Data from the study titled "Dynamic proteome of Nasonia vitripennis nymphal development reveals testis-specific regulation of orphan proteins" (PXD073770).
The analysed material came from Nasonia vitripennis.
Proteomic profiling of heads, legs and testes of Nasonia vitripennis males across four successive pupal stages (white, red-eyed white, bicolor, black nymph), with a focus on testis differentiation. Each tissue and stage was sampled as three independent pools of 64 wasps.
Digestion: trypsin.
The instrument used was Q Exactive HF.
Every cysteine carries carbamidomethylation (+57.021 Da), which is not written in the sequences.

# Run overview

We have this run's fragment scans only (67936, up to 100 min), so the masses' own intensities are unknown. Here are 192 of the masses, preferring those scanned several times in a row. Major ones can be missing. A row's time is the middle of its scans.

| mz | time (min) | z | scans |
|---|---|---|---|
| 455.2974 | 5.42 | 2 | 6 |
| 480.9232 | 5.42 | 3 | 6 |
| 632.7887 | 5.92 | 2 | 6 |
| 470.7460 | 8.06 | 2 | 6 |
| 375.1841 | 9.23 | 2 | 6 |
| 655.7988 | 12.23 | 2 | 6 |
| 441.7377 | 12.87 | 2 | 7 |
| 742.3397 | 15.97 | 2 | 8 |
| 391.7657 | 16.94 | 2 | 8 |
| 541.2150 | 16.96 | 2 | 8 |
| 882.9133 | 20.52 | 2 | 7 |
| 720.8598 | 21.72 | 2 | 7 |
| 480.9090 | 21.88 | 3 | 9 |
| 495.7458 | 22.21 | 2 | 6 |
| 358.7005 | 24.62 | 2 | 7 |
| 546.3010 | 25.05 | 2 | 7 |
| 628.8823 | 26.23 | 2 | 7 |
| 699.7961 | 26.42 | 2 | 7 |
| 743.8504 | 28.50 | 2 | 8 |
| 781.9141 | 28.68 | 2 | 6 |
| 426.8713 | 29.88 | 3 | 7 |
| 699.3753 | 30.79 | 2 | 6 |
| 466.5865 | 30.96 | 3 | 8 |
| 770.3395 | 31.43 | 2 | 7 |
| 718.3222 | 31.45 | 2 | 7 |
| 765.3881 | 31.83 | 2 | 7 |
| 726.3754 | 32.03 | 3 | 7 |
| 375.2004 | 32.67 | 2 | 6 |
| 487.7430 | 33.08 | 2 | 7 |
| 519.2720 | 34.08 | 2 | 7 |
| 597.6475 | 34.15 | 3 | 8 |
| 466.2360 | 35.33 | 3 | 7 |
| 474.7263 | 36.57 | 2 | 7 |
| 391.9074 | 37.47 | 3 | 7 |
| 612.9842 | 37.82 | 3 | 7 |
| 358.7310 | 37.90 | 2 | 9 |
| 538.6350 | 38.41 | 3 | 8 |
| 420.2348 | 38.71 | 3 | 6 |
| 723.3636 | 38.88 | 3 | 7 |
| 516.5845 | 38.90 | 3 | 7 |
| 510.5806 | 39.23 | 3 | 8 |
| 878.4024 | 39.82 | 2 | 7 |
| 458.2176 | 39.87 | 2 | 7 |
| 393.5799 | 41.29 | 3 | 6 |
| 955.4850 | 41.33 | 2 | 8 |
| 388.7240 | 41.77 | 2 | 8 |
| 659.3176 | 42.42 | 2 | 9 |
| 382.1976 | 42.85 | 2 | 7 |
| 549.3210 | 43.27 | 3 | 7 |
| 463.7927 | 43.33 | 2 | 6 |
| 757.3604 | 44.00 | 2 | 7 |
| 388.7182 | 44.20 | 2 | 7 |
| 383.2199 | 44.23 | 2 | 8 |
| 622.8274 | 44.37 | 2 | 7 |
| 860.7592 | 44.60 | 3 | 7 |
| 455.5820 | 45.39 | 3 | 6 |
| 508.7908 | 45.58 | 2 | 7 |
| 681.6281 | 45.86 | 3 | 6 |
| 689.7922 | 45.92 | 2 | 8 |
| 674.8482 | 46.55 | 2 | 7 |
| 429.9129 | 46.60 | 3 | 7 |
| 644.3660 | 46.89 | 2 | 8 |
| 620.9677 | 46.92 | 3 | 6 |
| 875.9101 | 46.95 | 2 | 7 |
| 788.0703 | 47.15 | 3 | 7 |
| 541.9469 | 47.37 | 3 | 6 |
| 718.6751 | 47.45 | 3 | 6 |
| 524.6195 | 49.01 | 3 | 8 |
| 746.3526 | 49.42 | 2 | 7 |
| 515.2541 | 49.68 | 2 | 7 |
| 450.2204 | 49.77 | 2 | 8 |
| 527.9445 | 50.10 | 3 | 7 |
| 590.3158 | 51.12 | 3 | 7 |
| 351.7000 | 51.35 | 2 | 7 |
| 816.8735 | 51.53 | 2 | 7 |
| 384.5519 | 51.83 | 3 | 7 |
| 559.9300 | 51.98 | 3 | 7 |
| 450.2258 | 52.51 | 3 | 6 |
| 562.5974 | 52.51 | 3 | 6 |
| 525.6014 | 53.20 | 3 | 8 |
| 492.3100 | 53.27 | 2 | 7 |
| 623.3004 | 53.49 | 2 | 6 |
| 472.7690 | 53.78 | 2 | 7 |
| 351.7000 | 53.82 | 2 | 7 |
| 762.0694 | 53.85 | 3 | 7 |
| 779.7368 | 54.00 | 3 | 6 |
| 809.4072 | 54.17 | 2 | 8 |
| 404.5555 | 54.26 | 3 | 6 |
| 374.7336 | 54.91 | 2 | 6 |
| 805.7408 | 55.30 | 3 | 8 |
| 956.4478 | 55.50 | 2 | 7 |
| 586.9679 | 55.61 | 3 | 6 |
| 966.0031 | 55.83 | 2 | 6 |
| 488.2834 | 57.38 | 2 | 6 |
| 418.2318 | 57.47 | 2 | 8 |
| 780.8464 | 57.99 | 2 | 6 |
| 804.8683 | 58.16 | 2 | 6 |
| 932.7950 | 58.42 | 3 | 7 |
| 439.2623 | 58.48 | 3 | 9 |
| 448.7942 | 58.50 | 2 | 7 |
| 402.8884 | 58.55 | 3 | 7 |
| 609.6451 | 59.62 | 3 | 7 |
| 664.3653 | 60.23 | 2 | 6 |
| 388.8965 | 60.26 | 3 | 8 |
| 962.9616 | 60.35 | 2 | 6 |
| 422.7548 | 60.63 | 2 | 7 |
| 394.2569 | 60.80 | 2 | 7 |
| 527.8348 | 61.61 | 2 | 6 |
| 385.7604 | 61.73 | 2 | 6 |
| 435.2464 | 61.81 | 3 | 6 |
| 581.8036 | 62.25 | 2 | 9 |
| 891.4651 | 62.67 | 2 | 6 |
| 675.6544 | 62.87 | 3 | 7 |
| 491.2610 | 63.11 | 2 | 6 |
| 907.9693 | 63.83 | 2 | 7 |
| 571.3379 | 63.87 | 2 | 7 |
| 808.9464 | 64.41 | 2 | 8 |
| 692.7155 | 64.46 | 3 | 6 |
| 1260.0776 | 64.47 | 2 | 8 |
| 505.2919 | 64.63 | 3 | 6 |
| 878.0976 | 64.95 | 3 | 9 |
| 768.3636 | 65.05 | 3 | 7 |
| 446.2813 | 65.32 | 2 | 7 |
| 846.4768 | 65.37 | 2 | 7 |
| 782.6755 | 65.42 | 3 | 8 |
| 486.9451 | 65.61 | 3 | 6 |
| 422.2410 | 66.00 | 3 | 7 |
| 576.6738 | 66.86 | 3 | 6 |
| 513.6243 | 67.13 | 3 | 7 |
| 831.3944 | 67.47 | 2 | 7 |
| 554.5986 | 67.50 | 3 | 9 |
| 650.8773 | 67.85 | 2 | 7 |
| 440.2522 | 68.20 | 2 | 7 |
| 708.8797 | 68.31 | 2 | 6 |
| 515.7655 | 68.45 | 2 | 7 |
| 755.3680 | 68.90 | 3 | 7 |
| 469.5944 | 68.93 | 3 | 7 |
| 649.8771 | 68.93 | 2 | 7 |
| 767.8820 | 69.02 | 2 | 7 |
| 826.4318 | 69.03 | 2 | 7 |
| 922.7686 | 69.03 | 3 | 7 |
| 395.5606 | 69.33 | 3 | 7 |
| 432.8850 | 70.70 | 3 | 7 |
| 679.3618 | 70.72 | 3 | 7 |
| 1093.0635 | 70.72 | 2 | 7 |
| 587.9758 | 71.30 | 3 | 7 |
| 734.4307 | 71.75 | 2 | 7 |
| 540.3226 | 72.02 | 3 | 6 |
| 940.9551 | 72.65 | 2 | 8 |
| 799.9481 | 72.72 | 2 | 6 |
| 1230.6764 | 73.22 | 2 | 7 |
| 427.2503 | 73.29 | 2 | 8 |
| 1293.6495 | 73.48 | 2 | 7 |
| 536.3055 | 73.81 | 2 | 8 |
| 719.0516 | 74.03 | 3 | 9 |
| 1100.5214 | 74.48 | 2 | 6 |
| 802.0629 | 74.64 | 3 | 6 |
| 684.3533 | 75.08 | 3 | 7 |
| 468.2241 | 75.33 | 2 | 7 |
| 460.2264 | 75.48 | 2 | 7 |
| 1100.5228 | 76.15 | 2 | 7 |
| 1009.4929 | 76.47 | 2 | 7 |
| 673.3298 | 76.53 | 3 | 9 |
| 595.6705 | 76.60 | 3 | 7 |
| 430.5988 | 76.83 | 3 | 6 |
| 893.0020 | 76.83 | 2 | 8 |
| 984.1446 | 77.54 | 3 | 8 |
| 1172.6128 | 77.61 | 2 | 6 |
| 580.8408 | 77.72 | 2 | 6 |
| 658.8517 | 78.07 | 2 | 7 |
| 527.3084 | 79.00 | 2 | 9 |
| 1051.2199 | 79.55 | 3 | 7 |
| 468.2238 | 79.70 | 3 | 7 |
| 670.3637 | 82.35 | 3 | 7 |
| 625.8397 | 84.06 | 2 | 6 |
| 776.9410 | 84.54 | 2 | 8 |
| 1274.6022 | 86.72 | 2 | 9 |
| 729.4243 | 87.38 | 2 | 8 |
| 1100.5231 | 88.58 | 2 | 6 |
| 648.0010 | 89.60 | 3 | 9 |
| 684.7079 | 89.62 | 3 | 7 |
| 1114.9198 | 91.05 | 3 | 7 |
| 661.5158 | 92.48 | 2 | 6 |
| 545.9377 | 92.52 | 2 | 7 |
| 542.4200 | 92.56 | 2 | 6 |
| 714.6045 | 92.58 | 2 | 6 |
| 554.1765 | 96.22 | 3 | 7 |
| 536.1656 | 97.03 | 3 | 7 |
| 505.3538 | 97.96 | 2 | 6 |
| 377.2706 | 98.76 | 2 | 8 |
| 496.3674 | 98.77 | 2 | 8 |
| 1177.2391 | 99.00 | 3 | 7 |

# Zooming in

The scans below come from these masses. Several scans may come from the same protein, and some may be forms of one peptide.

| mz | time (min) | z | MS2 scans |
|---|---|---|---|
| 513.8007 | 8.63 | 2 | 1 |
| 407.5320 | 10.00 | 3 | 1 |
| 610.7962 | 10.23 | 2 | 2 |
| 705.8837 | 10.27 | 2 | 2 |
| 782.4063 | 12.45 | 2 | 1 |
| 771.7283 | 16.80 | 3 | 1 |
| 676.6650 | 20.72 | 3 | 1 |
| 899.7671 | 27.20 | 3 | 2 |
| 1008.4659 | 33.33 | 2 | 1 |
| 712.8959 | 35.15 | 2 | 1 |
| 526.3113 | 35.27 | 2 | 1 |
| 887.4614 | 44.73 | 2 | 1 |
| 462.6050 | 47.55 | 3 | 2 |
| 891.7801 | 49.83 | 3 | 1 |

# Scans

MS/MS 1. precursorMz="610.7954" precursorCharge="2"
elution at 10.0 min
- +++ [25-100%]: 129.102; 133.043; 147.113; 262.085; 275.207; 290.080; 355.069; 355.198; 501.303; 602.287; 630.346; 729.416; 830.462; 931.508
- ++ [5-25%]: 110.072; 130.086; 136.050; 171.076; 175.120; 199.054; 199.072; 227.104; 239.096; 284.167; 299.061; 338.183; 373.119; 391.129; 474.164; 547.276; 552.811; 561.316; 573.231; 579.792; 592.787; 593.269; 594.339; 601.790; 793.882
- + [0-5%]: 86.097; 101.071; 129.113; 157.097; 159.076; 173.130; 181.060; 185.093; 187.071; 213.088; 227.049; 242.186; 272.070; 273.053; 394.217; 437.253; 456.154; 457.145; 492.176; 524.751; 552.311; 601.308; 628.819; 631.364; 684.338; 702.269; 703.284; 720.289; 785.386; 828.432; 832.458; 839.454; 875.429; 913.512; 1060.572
Marked peaks: [(129.10, "y1-H2O"), (931.51, "y8"), (501.30, "y4"), (290.08, "b2"), (262.09, "a2"), (830.46, "y7"), (275.21, "y2"), (147.11, "y1"), (729.42, "y6"), (602.29, "precursor-NH3++"), (630.35, "y5"), (355.20, "PEK internal"), (133.04, "a1"), (601.79, "precursor-H2O++"), (391.13, "b3"), (474.16, "b4-H2O"), (130.09, "y1-NH3"), (227.10, "EP internal"), (373.12, "b3-H2O"), (573.23, "b5-H2O"), (272.07, "b2-H2O"), (492.18, "b4"), (720.29, "b6")]
Proposed peptide: CETTVEPEKK
Confidence in the match: very high, 99%

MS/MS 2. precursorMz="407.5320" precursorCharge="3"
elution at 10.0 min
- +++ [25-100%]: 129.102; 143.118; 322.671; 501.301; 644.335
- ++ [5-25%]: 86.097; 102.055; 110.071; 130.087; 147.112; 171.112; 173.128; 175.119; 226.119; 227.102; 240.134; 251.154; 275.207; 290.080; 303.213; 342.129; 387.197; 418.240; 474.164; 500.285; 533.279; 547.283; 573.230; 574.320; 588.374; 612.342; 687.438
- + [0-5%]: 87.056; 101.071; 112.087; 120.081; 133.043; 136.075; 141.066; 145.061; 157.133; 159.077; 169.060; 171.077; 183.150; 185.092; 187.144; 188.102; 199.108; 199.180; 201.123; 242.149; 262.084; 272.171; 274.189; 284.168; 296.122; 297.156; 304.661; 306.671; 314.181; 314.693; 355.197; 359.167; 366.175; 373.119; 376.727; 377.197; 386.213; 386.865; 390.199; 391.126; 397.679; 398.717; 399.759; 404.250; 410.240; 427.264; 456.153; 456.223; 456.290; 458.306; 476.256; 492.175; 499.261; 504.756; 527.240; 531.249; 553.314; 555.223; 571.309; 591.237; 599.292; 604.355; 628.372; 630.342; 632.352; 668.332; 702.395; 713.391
The same neutral mass as scan 1, in a different charge state and at about the same time. Shared peaks include that scan's b2, b3, b4, y1, y2, y4 and y5.
Marked peaks: [(129.10, "y1-H2O"), (501.30, "y4"), (102.06, "E immonium"), (147.11, "y1"), (474.16, "b4-H2O"), (251.15, "y4++"), (275.21, "y2"), (130.09, "y1-NH3"), (290.08, "b2"), (573.23, "b5-H2O"), (591.24, "b5"), (492.18, "b4"), (306.67, "y5-H2O++"), (630.34, "y5"), (133.04, "a1"), (391.13, "b3"), (262.08, "a2"), (404.25, "y3"), (242.15, "y4-H2O++"), (373.12, "b3-H2O")]
Proposed peptide: CETTVEPEKK
Confidence in the match: very high, 99%

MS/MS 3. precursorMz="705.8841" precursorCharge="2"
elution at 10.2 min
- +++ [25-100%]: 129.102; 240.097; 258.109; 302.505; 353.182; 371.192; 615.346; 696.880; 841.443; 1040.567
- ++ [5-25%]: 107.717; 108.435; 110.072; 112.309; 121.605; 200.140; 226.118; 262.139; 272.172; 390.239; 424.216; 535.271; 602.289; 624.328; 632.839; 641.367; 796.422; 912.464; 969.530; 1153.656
Marked peaks: [(841.44, "y7"), (129.10, "y1-H2O"), (258.11, "b2"), (696.88, "precursor-H2O++"), (240.10, "b2-H2O"), (615.35, "y5"), (353.18, "b3-H2O"), (371.19, "b3"), (1040.57, "y9"), (262.14, "y2"), (641.37, "y11++"), (969.53, "y8"), (1153.66, "y10"), (200.14, "AK internal"), (632.84, "b11++"), (390.24, "y3"), (226.12, "PQ internal"), (796.42, "b7"), (624.33, "b11-NH3++"), (424.22, "b4-H2O")]
Proposed peptide: EQIAKPEPQKDK
Confidence in the match: very high, 99%

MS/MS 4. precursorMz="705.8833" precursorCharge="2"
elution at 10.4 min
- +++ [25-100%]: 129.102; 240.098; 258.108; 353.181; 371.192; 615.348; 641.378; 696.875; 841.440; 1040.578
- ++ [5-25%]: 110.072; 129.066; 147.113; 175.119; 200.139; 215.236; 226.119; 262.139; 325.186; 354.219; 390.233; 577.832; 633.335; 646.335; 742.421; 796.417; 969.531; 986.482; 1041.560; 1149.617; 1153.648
Same precursor as scan 3 and at about the same time. Shared peaks include scan 3's b7, y2, y3, y5, y7, y8, y9 and y10.
Marked peaks: [(841.44, "y7"), (696.88, "precursor-H2O++"), (258.11, "b2"), (615.35, "y5"), (129.10, "y1-H2O"), (353.18, "b3-H2O"), (1040.58, "y9"), (371.19, "b3"), (240.10, "b2-H2O"), (969.53, "y8"), (1153.65, "y10"), (325.19, "b6-H2O++"), (262.14, "y2"), (200.14, "AK internal"), (390.23, "y3"), (796.42, "b7"), (226.12, "PQ internal"), (147.11, "y1"), (1149.62, "b10")]
Proposed peptide: EQIAKPEPQKDK
Confidence in the match: very high, 99%

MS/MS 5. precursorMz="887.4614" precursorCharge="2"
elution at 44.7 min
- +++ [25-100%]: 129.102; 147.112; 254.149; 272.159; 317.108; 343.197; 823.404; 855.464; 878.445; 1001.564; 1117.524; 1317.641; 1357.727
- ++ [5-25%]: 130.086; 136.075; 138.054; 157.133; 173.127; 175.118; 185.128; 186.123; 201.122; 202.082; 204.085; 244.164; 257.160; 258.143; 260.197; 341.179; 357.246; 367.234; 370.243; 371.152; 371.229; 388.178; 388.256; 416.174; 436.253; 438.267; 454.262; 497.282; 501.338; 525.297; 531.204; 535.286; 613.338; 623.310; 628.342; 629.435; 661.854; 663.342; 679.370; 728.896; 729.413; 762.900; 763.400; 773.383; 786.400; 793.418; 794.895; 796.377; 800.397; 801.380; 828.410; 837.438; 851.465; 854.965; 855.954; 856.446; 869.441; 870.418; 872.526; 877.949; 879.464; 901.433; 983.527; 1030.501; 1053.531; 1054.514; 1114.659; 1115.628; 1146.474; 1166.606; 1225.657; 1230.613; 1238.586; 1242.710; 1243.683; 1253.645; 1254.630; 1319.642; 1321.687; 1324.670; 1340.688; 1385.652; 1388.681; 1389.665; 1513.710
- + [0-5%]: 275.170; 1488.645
Marked peaks: [(317.11, "b3"), (129.10, "y1-H2O"), (1001.56, "y8"), (1357.73, "y11"), (147.11, "y1"), (878.45, "precursor-NH3++"), (388.26, "y3"), (1114.66, "y9"), (260.20, "y2"), (872.53, "y7"), (501.34, "y4"), (130.09, "y1-NH3"), (202.08, "b2"), (877.95, "precursor-H2O++"), (531.20, "b5"), (1242.71, "y10"), (416.17, "b4"), (679.37, "y11++"), (1385.65, "b12"), (370.24, "y3-H2O"), (613.34, "y10-NH3++"), (1340.69, "y11-NH3"), (1225.66, "y10-NH3"), (728.90, "y12++"), (371.23, "y3-NH3"), (1513.71, "b13"), (629.44, "y5")]
Proposed peptide: SNDVDQIENEKIQIK isolated at M+1
Confidence in the match: very high, 99%

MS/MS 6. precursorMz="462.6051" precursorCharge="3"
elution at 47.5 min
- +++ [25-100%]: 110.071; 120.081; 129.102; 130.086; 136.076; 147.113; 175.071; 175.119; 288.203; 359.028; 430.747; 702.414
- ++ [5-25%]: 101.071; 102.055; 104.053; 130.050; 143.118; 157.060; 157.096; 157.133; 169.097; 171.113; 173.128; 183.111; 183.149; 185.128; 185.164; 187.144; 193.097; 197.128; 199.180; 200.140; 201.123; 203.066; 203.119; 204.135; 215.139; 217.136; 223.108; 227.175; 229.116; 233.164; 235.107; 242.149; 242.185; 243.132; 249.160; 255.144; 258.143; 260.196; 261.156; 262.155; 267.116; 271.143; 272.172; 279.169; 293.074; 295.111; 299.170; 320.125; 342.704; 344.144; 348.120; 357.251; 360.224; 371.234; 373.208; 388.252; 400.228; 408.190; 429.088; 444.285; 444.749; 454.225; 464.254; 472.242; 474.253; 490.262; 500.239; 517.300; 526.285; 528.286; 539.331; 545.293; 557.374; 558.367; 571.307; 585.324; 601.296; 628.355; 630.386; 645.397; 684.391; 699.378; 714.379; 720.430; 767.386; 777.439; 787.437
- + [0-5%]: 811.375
Marked peaks: [(129.10, "y1-H2O"), (147.11, "y1"), (702.41, "y7"), (130.09, "y1-NH3"), (260.20, "y2"), (558.37, "y5"), (585.32, "b5"), (472.24, "b4"), (684.39, "b6"), (101.07, "Q immonium"), (371.23, "y3-NH3"), (645.40, "y6"), (388.25, "y3"), (242.19, "b2"), (454.23, "b4-H2O"), (342.70, "b6++"), (628.36, "y6-NH3")]
Proposed peptide: IKDDIVGSGIQLK
Confidence in the match: very high, 99%

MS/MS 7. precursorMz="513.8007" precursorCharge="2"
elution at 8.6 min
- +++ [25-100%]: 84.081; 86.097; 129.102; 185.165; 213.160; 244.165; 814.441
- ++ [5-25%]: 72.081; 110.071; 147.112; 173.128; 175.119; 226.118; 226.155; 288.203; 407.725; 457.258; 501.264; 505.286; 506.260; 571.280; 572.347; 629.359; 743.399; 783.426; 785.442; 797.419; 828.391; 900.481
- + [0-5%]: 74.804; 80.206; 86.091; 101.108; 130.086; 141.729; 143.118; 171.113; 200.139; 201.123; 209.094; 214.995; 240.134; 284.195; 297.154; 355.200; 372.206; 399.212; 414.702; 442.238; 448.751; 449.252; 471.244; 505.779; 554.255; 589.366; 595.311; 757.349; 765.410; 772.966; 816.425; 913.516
Marked peaks: [(185.17, "a2"), (129.10, "y1-H2O"), (814.44, "y7"), (86.10, "L/I immonium"), (244.17, "y2"), (84.08, "K-NH3 immonium"), (213.16, "b2"), (407.73, "y7++"), (457.26, "y8++"), (72.08, "V immonium"), (743.40, "y6"), (147.11, "y1"), (501.26, "y4"), (783.43, "b7"), (226.16, "y2-H2O"), (797.42, "y7-NH3"), (505.29, "precursor-NH3++"), (629.36, "y5"), (372.21, "y6++"), (171.11, "VA internal"), (284.20, "b3"), (399.21, "y7-NH3++"), (130.09, "y1-NH3"), (355.20, "y3-H2O"), (442.24, "ANKQ internal"), (101.11, "K immonium"), (913.52, "y8"), (143.12, "VA-CO internal"), (449.25, "y8-NH3++ isotope"), (448.75, "y8-NH3++")]
Proposed peptide: LVANKQEPK
Confidence in the match: very high, 99%

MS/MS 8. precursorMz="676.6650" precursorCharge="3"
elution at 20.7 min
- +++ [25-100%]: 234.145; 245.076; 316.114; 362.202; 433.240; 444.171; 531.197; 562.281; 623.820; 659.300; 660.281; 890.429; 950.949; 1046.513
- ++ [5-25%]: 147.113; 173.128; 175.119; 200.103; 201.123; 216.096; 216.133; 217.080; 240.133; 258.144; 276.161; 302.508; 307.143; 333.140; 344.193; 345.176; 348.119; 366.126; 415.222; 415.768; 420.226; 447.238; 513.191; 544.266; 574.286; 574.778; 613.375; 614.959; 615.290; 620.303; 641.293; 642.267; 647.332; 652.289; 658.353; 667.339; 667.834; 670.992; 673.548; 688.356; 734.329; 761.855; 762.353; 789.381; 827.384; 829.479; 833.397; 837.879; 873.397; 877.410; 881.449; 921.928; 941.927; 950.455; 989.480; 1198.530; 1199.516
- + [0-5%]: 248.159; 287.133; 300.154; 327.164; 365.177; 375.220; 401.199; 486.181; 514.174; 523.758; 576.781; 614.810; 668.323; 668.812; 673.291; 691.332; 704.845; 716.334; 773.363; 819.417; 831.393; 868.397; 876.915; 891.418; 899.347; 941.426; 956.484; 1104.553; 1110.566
Marked peaks: [(950.95, "y17++ isotope"), (950.46, "y17++"), (258.14, "y2-H2O"), (147.11, "y1"), (827.38, "b15++"), (620.30, "y5"), (647.33, "b12++"), (615.29, "y16+++ isotope"), (762.35, "b14++ isotope"), (921.93, "y16++"), (761.86, "b14++"), (837.88, "y14++"), (670.99, "precursor-NH3+++"), (941.93, "y17-NH3++"), (873.40, "y15++"), (614.96, "y16+++"), (375.22, "y3"), (876.92, "b16++"), (941.43, "b17++"), (773.36, "y13++"), (704.85, "b13++"), (868.40, "b16-NH3++")]
Proposed peptide: KGPAETVRPQNDDNMVEK
Confidence in the match: high, 90%

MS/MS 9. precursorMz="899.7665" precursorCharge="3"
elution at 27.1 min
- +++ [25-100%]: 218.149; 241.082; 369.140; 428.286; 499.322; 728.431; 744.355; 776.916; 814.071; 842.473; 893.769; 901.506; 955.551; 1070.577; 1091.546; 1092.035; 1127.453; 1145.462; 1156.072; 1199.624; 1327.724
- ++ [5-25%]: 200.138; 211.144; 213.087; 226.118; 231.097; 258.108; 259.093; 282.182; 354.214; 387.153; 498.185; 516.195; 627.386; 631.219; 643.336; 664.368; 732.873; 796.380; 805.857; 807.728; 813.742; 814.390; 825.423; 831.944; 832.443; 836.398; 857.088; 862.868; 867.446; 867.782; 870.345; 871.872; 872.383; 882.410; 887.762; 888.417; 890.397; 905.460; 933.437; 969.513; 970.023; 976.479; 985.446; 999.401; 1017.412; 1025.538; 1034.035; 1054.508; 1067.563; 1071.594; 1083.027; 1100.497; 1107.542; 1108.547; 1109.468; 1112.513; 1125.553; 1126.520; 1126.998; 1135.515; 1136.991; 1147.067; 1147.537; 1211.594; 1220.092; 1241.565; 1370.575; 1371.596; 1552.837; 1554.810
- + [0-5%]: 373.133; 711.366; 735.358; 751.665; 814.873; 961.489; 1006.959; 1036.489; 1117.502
Marked peaks: [(428.29, "y4"), (1199.62, "y11"), (776.92, "y14++"), (893.77, "precursor-H2O+++"), (1145.46, "b9"), (1070.58, "y10"), (218.15, "y2"), (1127.45, "b9-H2O"), (842.47, "y8"), (1091.55, "y19++"), (369.14, "b3-H2O"), (1156.07, "y20++"), (955.55, "y9"), (241.08, "b2-H2O"), (499.32, "y5"), (1327.72, "y12"), (728.43, "y7"), (814.07, "y21+++ isotope"), (832.44, "y15-NH3++"), (231.10, "a2"), (970.02, "y17++ isotope"), (354.21, "PQK internal"), (226.12, "QP internal"), (1034.04, "y18++"), (664.37, "y12++"), (258.11, "EQ internal"), (1126.52, "b19-H2O++"), (999.40, "b8-H2O"), (1017.41, "b8"), (1135.52, "b19++"), (1552.84, "y14"), (1211.59, "y21-NH3++"), (813.74, "y21+++"), (969.51, "y17++"), (627.39, "y6"), (387.15, "b3"), (498.19, "b4-H2O"), (211.14, "PI internal"), (1220.09, "y21++"), (871.87, "b14++"), (1127.00, "b19-NH3++"), (831.94, "y15-H2O++"), (282.18, "API internal"), (905.46, "y16++"), (259.09, "b2"), (805.86, "b13-NH3++"), (200.14, "y2-H2O"), (631.22, "b5"), (985.45, "b16++"), (862.87, "b14-H2O++"), (1147.07, "y20-H2O++"), (1370.58, "b11"), (516.20, "b4"), (1083.03, "y19-NH3++"), (1025.54, "y18-NH3++"), (870.35, "b7-H2O"), (711.37, "PQKEDL internal"), (373.13, "QED internal")]
Proposed peptide: EEQEDEKEQPQKEDLNTQAPIAK
Confidence in the match: very high, 99%

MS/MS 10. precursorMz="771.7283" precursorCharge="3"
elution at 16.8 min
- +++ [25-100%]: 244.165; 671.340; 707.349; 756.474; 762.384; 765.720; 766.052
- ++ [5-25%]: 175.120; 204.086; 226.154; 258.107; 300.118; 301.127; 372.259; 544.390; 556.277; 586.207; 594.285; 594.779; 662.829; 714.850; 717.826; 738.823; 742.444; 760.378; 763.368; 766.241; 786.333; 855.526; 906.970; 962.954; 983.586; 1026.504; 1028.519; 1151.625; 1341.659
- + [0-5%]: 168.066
Marked peaks: [(766.05, "precursor-NH3+++"), (244.17, "y2"), (765.72, "precursor-H2O+++"), (742.44, "y6"), (855.53, "y7"), (226.15, "y2-H2O"), (1028.52, "y17++"), (983.59, "y8"), (962.95, "b16-NH3++"), (906.97, "y15++"), (372.26, "y3"), (258.11, "b2"), (1026.50, "b17-H2O++")]
Proposed peptide: QEDKNNESEKQQIQIEKPK
Confidence in the match: high, 90%

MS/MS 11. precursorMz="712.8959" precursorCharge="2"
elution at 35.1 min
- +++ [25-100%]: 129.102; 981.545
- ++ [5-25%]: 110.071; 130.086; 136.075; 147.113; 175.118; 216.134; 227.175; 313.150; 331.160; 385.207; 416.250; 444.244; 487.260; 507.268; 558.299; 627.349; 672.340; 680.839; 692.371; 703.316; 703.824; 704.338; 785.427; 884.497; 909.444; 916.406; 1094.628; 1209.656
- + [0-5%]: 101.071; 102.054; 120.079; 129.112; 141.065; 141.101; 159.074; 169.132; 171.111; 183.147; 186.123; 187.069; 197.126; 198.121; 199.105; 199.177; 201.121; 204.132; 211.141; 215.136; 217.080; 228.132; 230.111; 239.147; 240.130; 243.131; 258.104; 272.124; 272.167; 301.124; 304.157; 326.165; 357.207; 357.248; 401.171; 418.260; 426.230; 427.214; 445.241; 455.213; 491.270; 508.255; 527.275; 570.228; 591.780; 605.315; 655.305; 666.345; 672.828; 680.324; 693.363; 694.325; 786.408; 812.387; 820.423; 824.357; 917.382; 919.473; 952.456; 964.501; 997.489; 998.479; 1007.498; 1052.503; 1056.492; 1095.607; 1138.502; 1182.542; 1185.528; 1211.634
Marked peaks: [(981.55, "y9"), (444.24, "b4"), (331.16, "b3"), (672.34, "y6"), (1209.66, "y11"), (216.13, "b2"), (175.12, "y1"), (785.43, "y7"), (487.26, "y4"), (416.25, "a4"), (1094.63, "y10"), (884.50, "y8"), (313.15, "b3-H2O"), (558.30, "y5"), (199.11, "b2-NH3"), (197.13, "PV internal"), (198.12, "b2-H2O"), (426.23, "b4-H2O"), (129.11, "R immonium"), (169.13, "PV-CO internal"), (427.21, "b4-NH3"), (228.13, "IN internal")]
Proposed peptide: SKDLPVINAPTNR
Confidence in the match: very high, 99%

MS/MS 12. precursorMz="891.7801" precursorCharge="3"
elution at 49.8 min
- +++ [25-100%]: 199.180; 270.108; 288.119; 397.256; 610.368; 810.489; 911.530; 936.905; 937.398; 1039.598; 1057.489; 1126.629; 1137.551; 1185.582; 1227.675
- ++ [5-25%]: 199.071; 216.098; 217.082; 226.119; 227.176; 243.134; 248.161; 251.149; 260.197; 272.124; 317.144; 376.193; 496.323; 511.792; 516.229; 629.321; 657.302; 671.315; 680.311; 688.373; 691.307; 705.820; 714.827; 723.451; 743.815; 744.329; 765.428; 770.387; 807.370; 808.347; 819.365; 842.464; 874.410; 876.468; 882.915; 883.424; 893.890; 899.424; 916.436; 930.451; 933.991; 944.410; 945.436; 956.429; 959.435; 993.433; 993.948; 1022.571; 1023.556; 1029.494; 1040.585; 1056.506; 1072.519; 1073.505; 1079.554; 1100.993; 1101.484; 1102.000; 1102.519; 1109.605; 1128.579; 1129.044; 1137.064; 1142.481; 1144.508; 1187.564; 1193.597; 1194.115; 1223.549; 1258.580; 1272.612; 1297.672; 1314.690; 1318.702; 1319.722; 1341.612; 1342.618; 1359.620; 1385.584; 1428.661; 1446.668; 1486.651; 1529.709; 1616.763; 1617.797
Marked peaks: [(911.53, "y8"), (810.49, "y7"), (1126.63, "y10"), (270.11, "b3-H2O"), (1057.49, "b9"), (397.26, "y3"), (1227.68, "y11"), (288.12, "b3"), (610.37, "y5"), (1039.60, "y9"), (723.45, "y6"), (1137.06, "y20++"), (1258.58, "b11"), (216.10, "NT internal"), (1022.57, "y9-NH3"), (944.41, "b8"), (1314.69, "y12"), (1144.51, "b10"), (516.23, "b5"), (251.15, "HI internal"), (260.20, "y2"), (1359.62, "b12"), (1079.55, "y19++"), (671.32, "b12-H2O++"), (680.31, "b12++"), (1193.60, "y21++"), (496.32, "y4"), (1428.66, "b13-H2O"), (714.83, "b13-H2O++"), (1029.49, "a9"), (1529.71, "b14-H2O"), (933.99, "y17++"), (511.79, "y9-NH3++"), (1446.67, "b13"), (1297.67, "y12-NH3"), (1342.62, "b12-H2O isotope"), (199.07, "SE-H2O internal"), (1109.61, "y10-NH3"), (1341.61, "b12-H2O"), (317.14, "TSQ internal"), (243.13, "EL internal"), (217.08, "SE internal")]
Proposed peptide: ASELDYQHISNTSTSQTSLNVHLK
Confidence in the match: high, 90%

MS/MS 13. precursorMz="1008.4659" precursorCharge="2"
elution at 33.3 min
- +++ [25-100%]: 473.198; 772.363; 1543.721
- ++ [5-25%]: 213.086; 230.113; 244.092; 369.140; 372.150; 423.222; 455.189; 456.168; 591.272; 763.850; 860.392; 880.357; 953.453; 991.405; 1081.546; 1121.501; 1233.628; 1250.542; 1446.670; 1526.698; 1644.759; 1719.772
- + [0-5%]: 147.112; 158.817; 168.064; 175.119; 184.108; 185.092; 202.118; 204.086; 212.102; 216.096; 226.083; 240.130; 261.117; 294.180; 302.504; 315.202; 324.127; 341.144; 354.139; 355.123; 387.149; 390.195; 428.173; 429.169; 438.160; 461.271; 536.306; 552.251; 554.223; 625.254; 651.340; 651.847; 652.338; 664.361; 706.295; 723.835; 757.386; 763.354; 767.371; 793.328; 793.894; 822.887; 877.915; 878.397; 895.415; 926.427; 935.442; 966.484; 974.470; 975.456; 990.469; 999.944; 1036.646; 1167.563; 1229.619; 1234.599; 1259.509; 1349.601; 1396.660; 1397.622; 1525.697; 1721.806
Marked peaks: [(772.36, "y14++"), (1543.72, "y14"), (473.20, "b4"), (372.15, "b3"), (1446.67, "y13"), (1250.54, "y11"), (230.11, "QT internal"), (244.09, "b2"), (1121.50, "y10"), (880.36, "y8"), (991.41, "y9-NH3"), (1644.76, "y15"), (591.27, "y5"), (1526.70, "y14-NH3"), (455.19, "b4-H2O"), (456.17, "b4-NH3"), (423.22, "PPVE internal"), (763.85, "y14-NH3++"), (216.10, "a2"), (793.33, "y7"), (355.12, "b3-NH3"), (1525.70, "y14-H2O"), (763.35, "y14-H2O++"), (664.36, "PPVEIQ internal"), (212.10, "QT-H2O internal"), (999.94, "precursor-NH3++"), (226.08, "b2-H2O"), (147.11, "y1"), (536.31, "PPVEI internal"), (294.18, "PPV internal"), (878.40, "b8-NH3"), (895.42, "b8"), (822.89, "y15++"), (1349.60, "y12"), (877.92, "y16-H2O++"), (202.12, "QT-CO internal"), (723.84, "y13++"), (354.14, "b3-H2O"), (390.20, "y3"), (706.30, "y6")]
Proposed peptide: NEQTPPVEIQSSDSNNEK
Confidence in the match: very high, 99%

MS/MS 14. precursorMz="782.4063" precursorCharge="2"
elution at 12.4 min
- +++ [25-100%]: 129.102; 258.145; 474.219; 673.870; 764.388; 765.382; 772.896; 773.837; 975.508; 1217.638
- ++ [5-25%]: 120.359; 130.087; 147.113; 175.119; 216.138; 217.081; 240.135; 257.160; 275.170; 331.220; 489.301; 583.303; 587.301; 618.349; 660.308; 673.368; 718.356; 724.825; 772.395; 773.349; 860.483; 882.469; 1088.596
Marked peaks: [(129.10, "y1-H2O"), (474.22, "b4"), (772.90, "precursor-NH3++"), (673.87, "y11++ isotope"), (258.15, "y2-NH3"), (975.51, "y8"), (1217.64, "y10"), (1088.60, "y9"), (147.11, "y1"), (673.37, "y11++"), (860.48, "y7"), (587.30, "b5"), (275.17, "y2"), (772.40, "precursor-H2O++"), (489.30, "y4"), (257.16, "y2-H2O"), (130.09, "y1-NH3"), (217.08, "b2"), (618.35, "y5")]
Proposed peptide: SEKEIDNKETIQK isolated at M+2
Confidence in the match: very high, 99%

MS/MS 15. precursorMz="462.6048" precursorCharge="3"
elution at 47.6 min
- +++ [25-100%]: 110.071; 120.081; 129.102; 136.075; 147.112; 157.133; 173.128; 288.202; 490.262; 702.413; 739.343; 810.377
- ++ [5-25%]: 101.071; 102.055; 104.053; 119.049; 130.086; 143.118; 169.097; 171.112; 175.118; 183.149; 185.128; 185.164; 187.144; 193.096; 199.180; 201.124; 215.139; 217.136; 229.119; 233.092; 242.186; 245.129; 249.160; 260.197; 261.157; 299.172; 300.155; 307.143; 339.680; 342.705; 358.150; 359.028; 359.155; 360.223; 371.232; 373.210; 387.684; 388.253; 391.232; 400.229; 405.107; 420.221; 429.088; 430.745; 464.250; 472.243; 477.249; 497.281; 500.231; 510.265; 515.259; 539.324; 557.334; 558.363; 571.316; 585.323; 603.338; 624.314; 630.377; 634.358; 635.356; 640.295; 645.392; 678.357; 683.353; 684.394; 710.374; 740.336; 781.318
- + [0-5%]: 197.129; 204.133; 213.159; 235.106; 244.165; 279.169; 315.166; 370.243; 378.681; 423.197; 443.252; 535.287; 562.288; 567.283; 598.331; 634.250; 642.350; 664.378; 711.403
Same precursor as scan 6 and at about the same time. Shared peaks include that scan's b5, b6, y1, y2, y3, y5, y6 and y7.
Marked peaks: [(129.10, "y1-H2O"), (702.41, "y7"), (147.11, "y1"), (585.32, "b5"), (472.24, "b4"), (130.09, "y1-NH3"), (558.36, "y5"), (684.39, "b6"), (260.20, "y2"), (645.39, "y6"), (101.07, "Q immonium"), (388.25, "y3"), (242.19, "b2"), (371.23, "y3-NH3"), (370.24, "y3-H2O")]
Proposed peptide: IKDDIVGSGIQLK
Confidence in the match: very high, 99%

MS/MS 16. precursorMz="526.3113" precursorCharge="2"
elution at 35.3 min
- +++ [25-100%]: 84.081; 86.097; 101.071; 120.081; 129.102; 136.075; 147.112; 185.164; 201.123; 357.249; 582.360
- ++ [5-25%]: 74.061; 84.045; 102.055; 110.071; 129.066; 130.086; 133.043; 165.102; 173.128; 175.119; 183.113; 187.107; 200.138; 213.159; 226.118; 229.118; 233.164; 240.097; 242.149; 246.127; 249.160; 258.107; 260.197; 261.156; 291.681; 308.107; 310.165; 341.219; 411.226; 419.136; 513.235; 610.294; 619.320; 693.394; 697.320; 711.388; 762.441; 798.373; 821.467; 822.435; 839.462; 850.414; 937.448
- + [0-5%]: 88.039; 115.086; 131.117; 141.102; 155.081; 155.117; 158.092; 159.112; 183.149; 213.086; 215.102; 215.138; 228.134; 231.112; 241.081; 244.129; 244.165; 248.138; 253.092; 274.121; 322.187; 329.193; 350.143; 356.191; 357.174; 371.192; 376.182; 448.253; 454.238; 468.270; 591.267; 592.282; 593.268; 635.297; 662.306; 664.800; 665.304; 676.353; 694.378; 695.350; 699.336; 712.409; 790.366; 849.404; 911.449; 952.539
Marked peaks: [(86.10, "L/I immonium"), (185.16, "a2"), (129.10, "y1-H2O"), (101.07, "Q immonium"), (357.25, "y3"), (582.36, "y5"), (147.11, "y1"), (84.08, "K-NH3 immonium"), (213.16, "b2"), (839.46, "y7"), (84.05, "E-H2O immonium"), (822.44, "y7-NH3"), (411.23, "y7-H2O++"), (102.06, "E immonium"), (130.09, "y1-NH3"), (693.39, "y6-H2O"), (260.20, "y2"), (341.22, "b3"), (291.68, "y5++"), (694.38, "y6-NH3"), (952.54, "y8"), (371.19, "LQE internal")]
Proposed peptide: VLQEPQPLK
Confidence in the match: very high, 99%
Apparently also in the isolation window: VEQFCLTSPHDNK, charge 3, m/z 525.58; its peaks: b2 229.12, y2 261.16, b3 357.17, y3 376.18, y5 610.29, y6 697.32, y7 798.37

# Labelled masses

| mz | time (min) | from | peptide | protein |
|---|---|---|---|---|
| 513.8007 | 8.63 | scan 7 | LVANKQEPK | Nesprin-1 (A0A7M7IQN9) |
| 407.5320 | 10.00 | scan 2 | CETTVEPEKK | Nesprin-1 (A0A7M7IQN9) |
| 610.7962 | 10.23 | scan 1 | CETTVEPEKK | Nesprin-1 (A0A7M7IQN9) |
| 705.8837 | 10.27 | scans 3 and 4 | EQIAKPEPQKDK | Nesprin-1 (A0A7M7IQN9) |
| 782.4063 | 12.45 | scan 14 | SEKEIDNKETIQK isolated at M+2 | Nesprin-1 (A0A7M7IQN9) |
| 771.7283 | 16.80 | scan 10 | QEDKNNESEKQQIQIEKPK | Nesprin-1 (A0A7M7IQN9) |
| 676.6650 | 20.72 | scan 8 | KGPAETVRPQNDDNMVEK | Nesprin-1 (A0A7M7IQN9) |
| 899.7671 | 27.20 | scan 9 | EEQEDEKEQPQKEDLNTQAPIAK | Nesprin-1 (A0A7M7IQN9) |
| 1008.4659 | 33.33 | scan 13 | NEQTPPVEIQSSDSNNEK | Nesprin-1 (A0A7M7IQN9) |
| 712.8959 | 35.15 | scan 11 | SKDLPVINAPTNR | Nesprin-1 (A0A7M7IQN9) |
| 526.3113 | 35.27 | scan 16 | VLQEPQPLK | Nesprin-1 (A0A7M7IQN9) |
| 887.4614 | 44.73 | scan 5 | SNDVDQIENEKIQIK isolated at M+1 | Nesprin-1 (A0A7M7IQN9) |
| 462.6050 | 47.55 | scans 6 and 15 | IKDDIVGSGIQLK | Nesprin-1 (A0A7M7IQN9) |
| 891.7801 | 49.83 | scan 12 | ASELDYQHISNTSTSQTSLNVHLK | Nesprin-1 (A0A7M7IQN9) |

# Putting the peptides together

- Scans 1, 2, 3, 4, 5, 6, 7, 8, 9, 10, 11, 12, 13, 14, 15 and 16: 13 peptides of Nesprin-1 (A0A7M7IQN9). These scans cover residues 9102-9110, 9164-9176, 9179-9215, 9281-9321, 9379-9397, 9431-9445, 9456-9473, 9503-9511, 9522-9533 and 9540-9562 of its 15739 residues.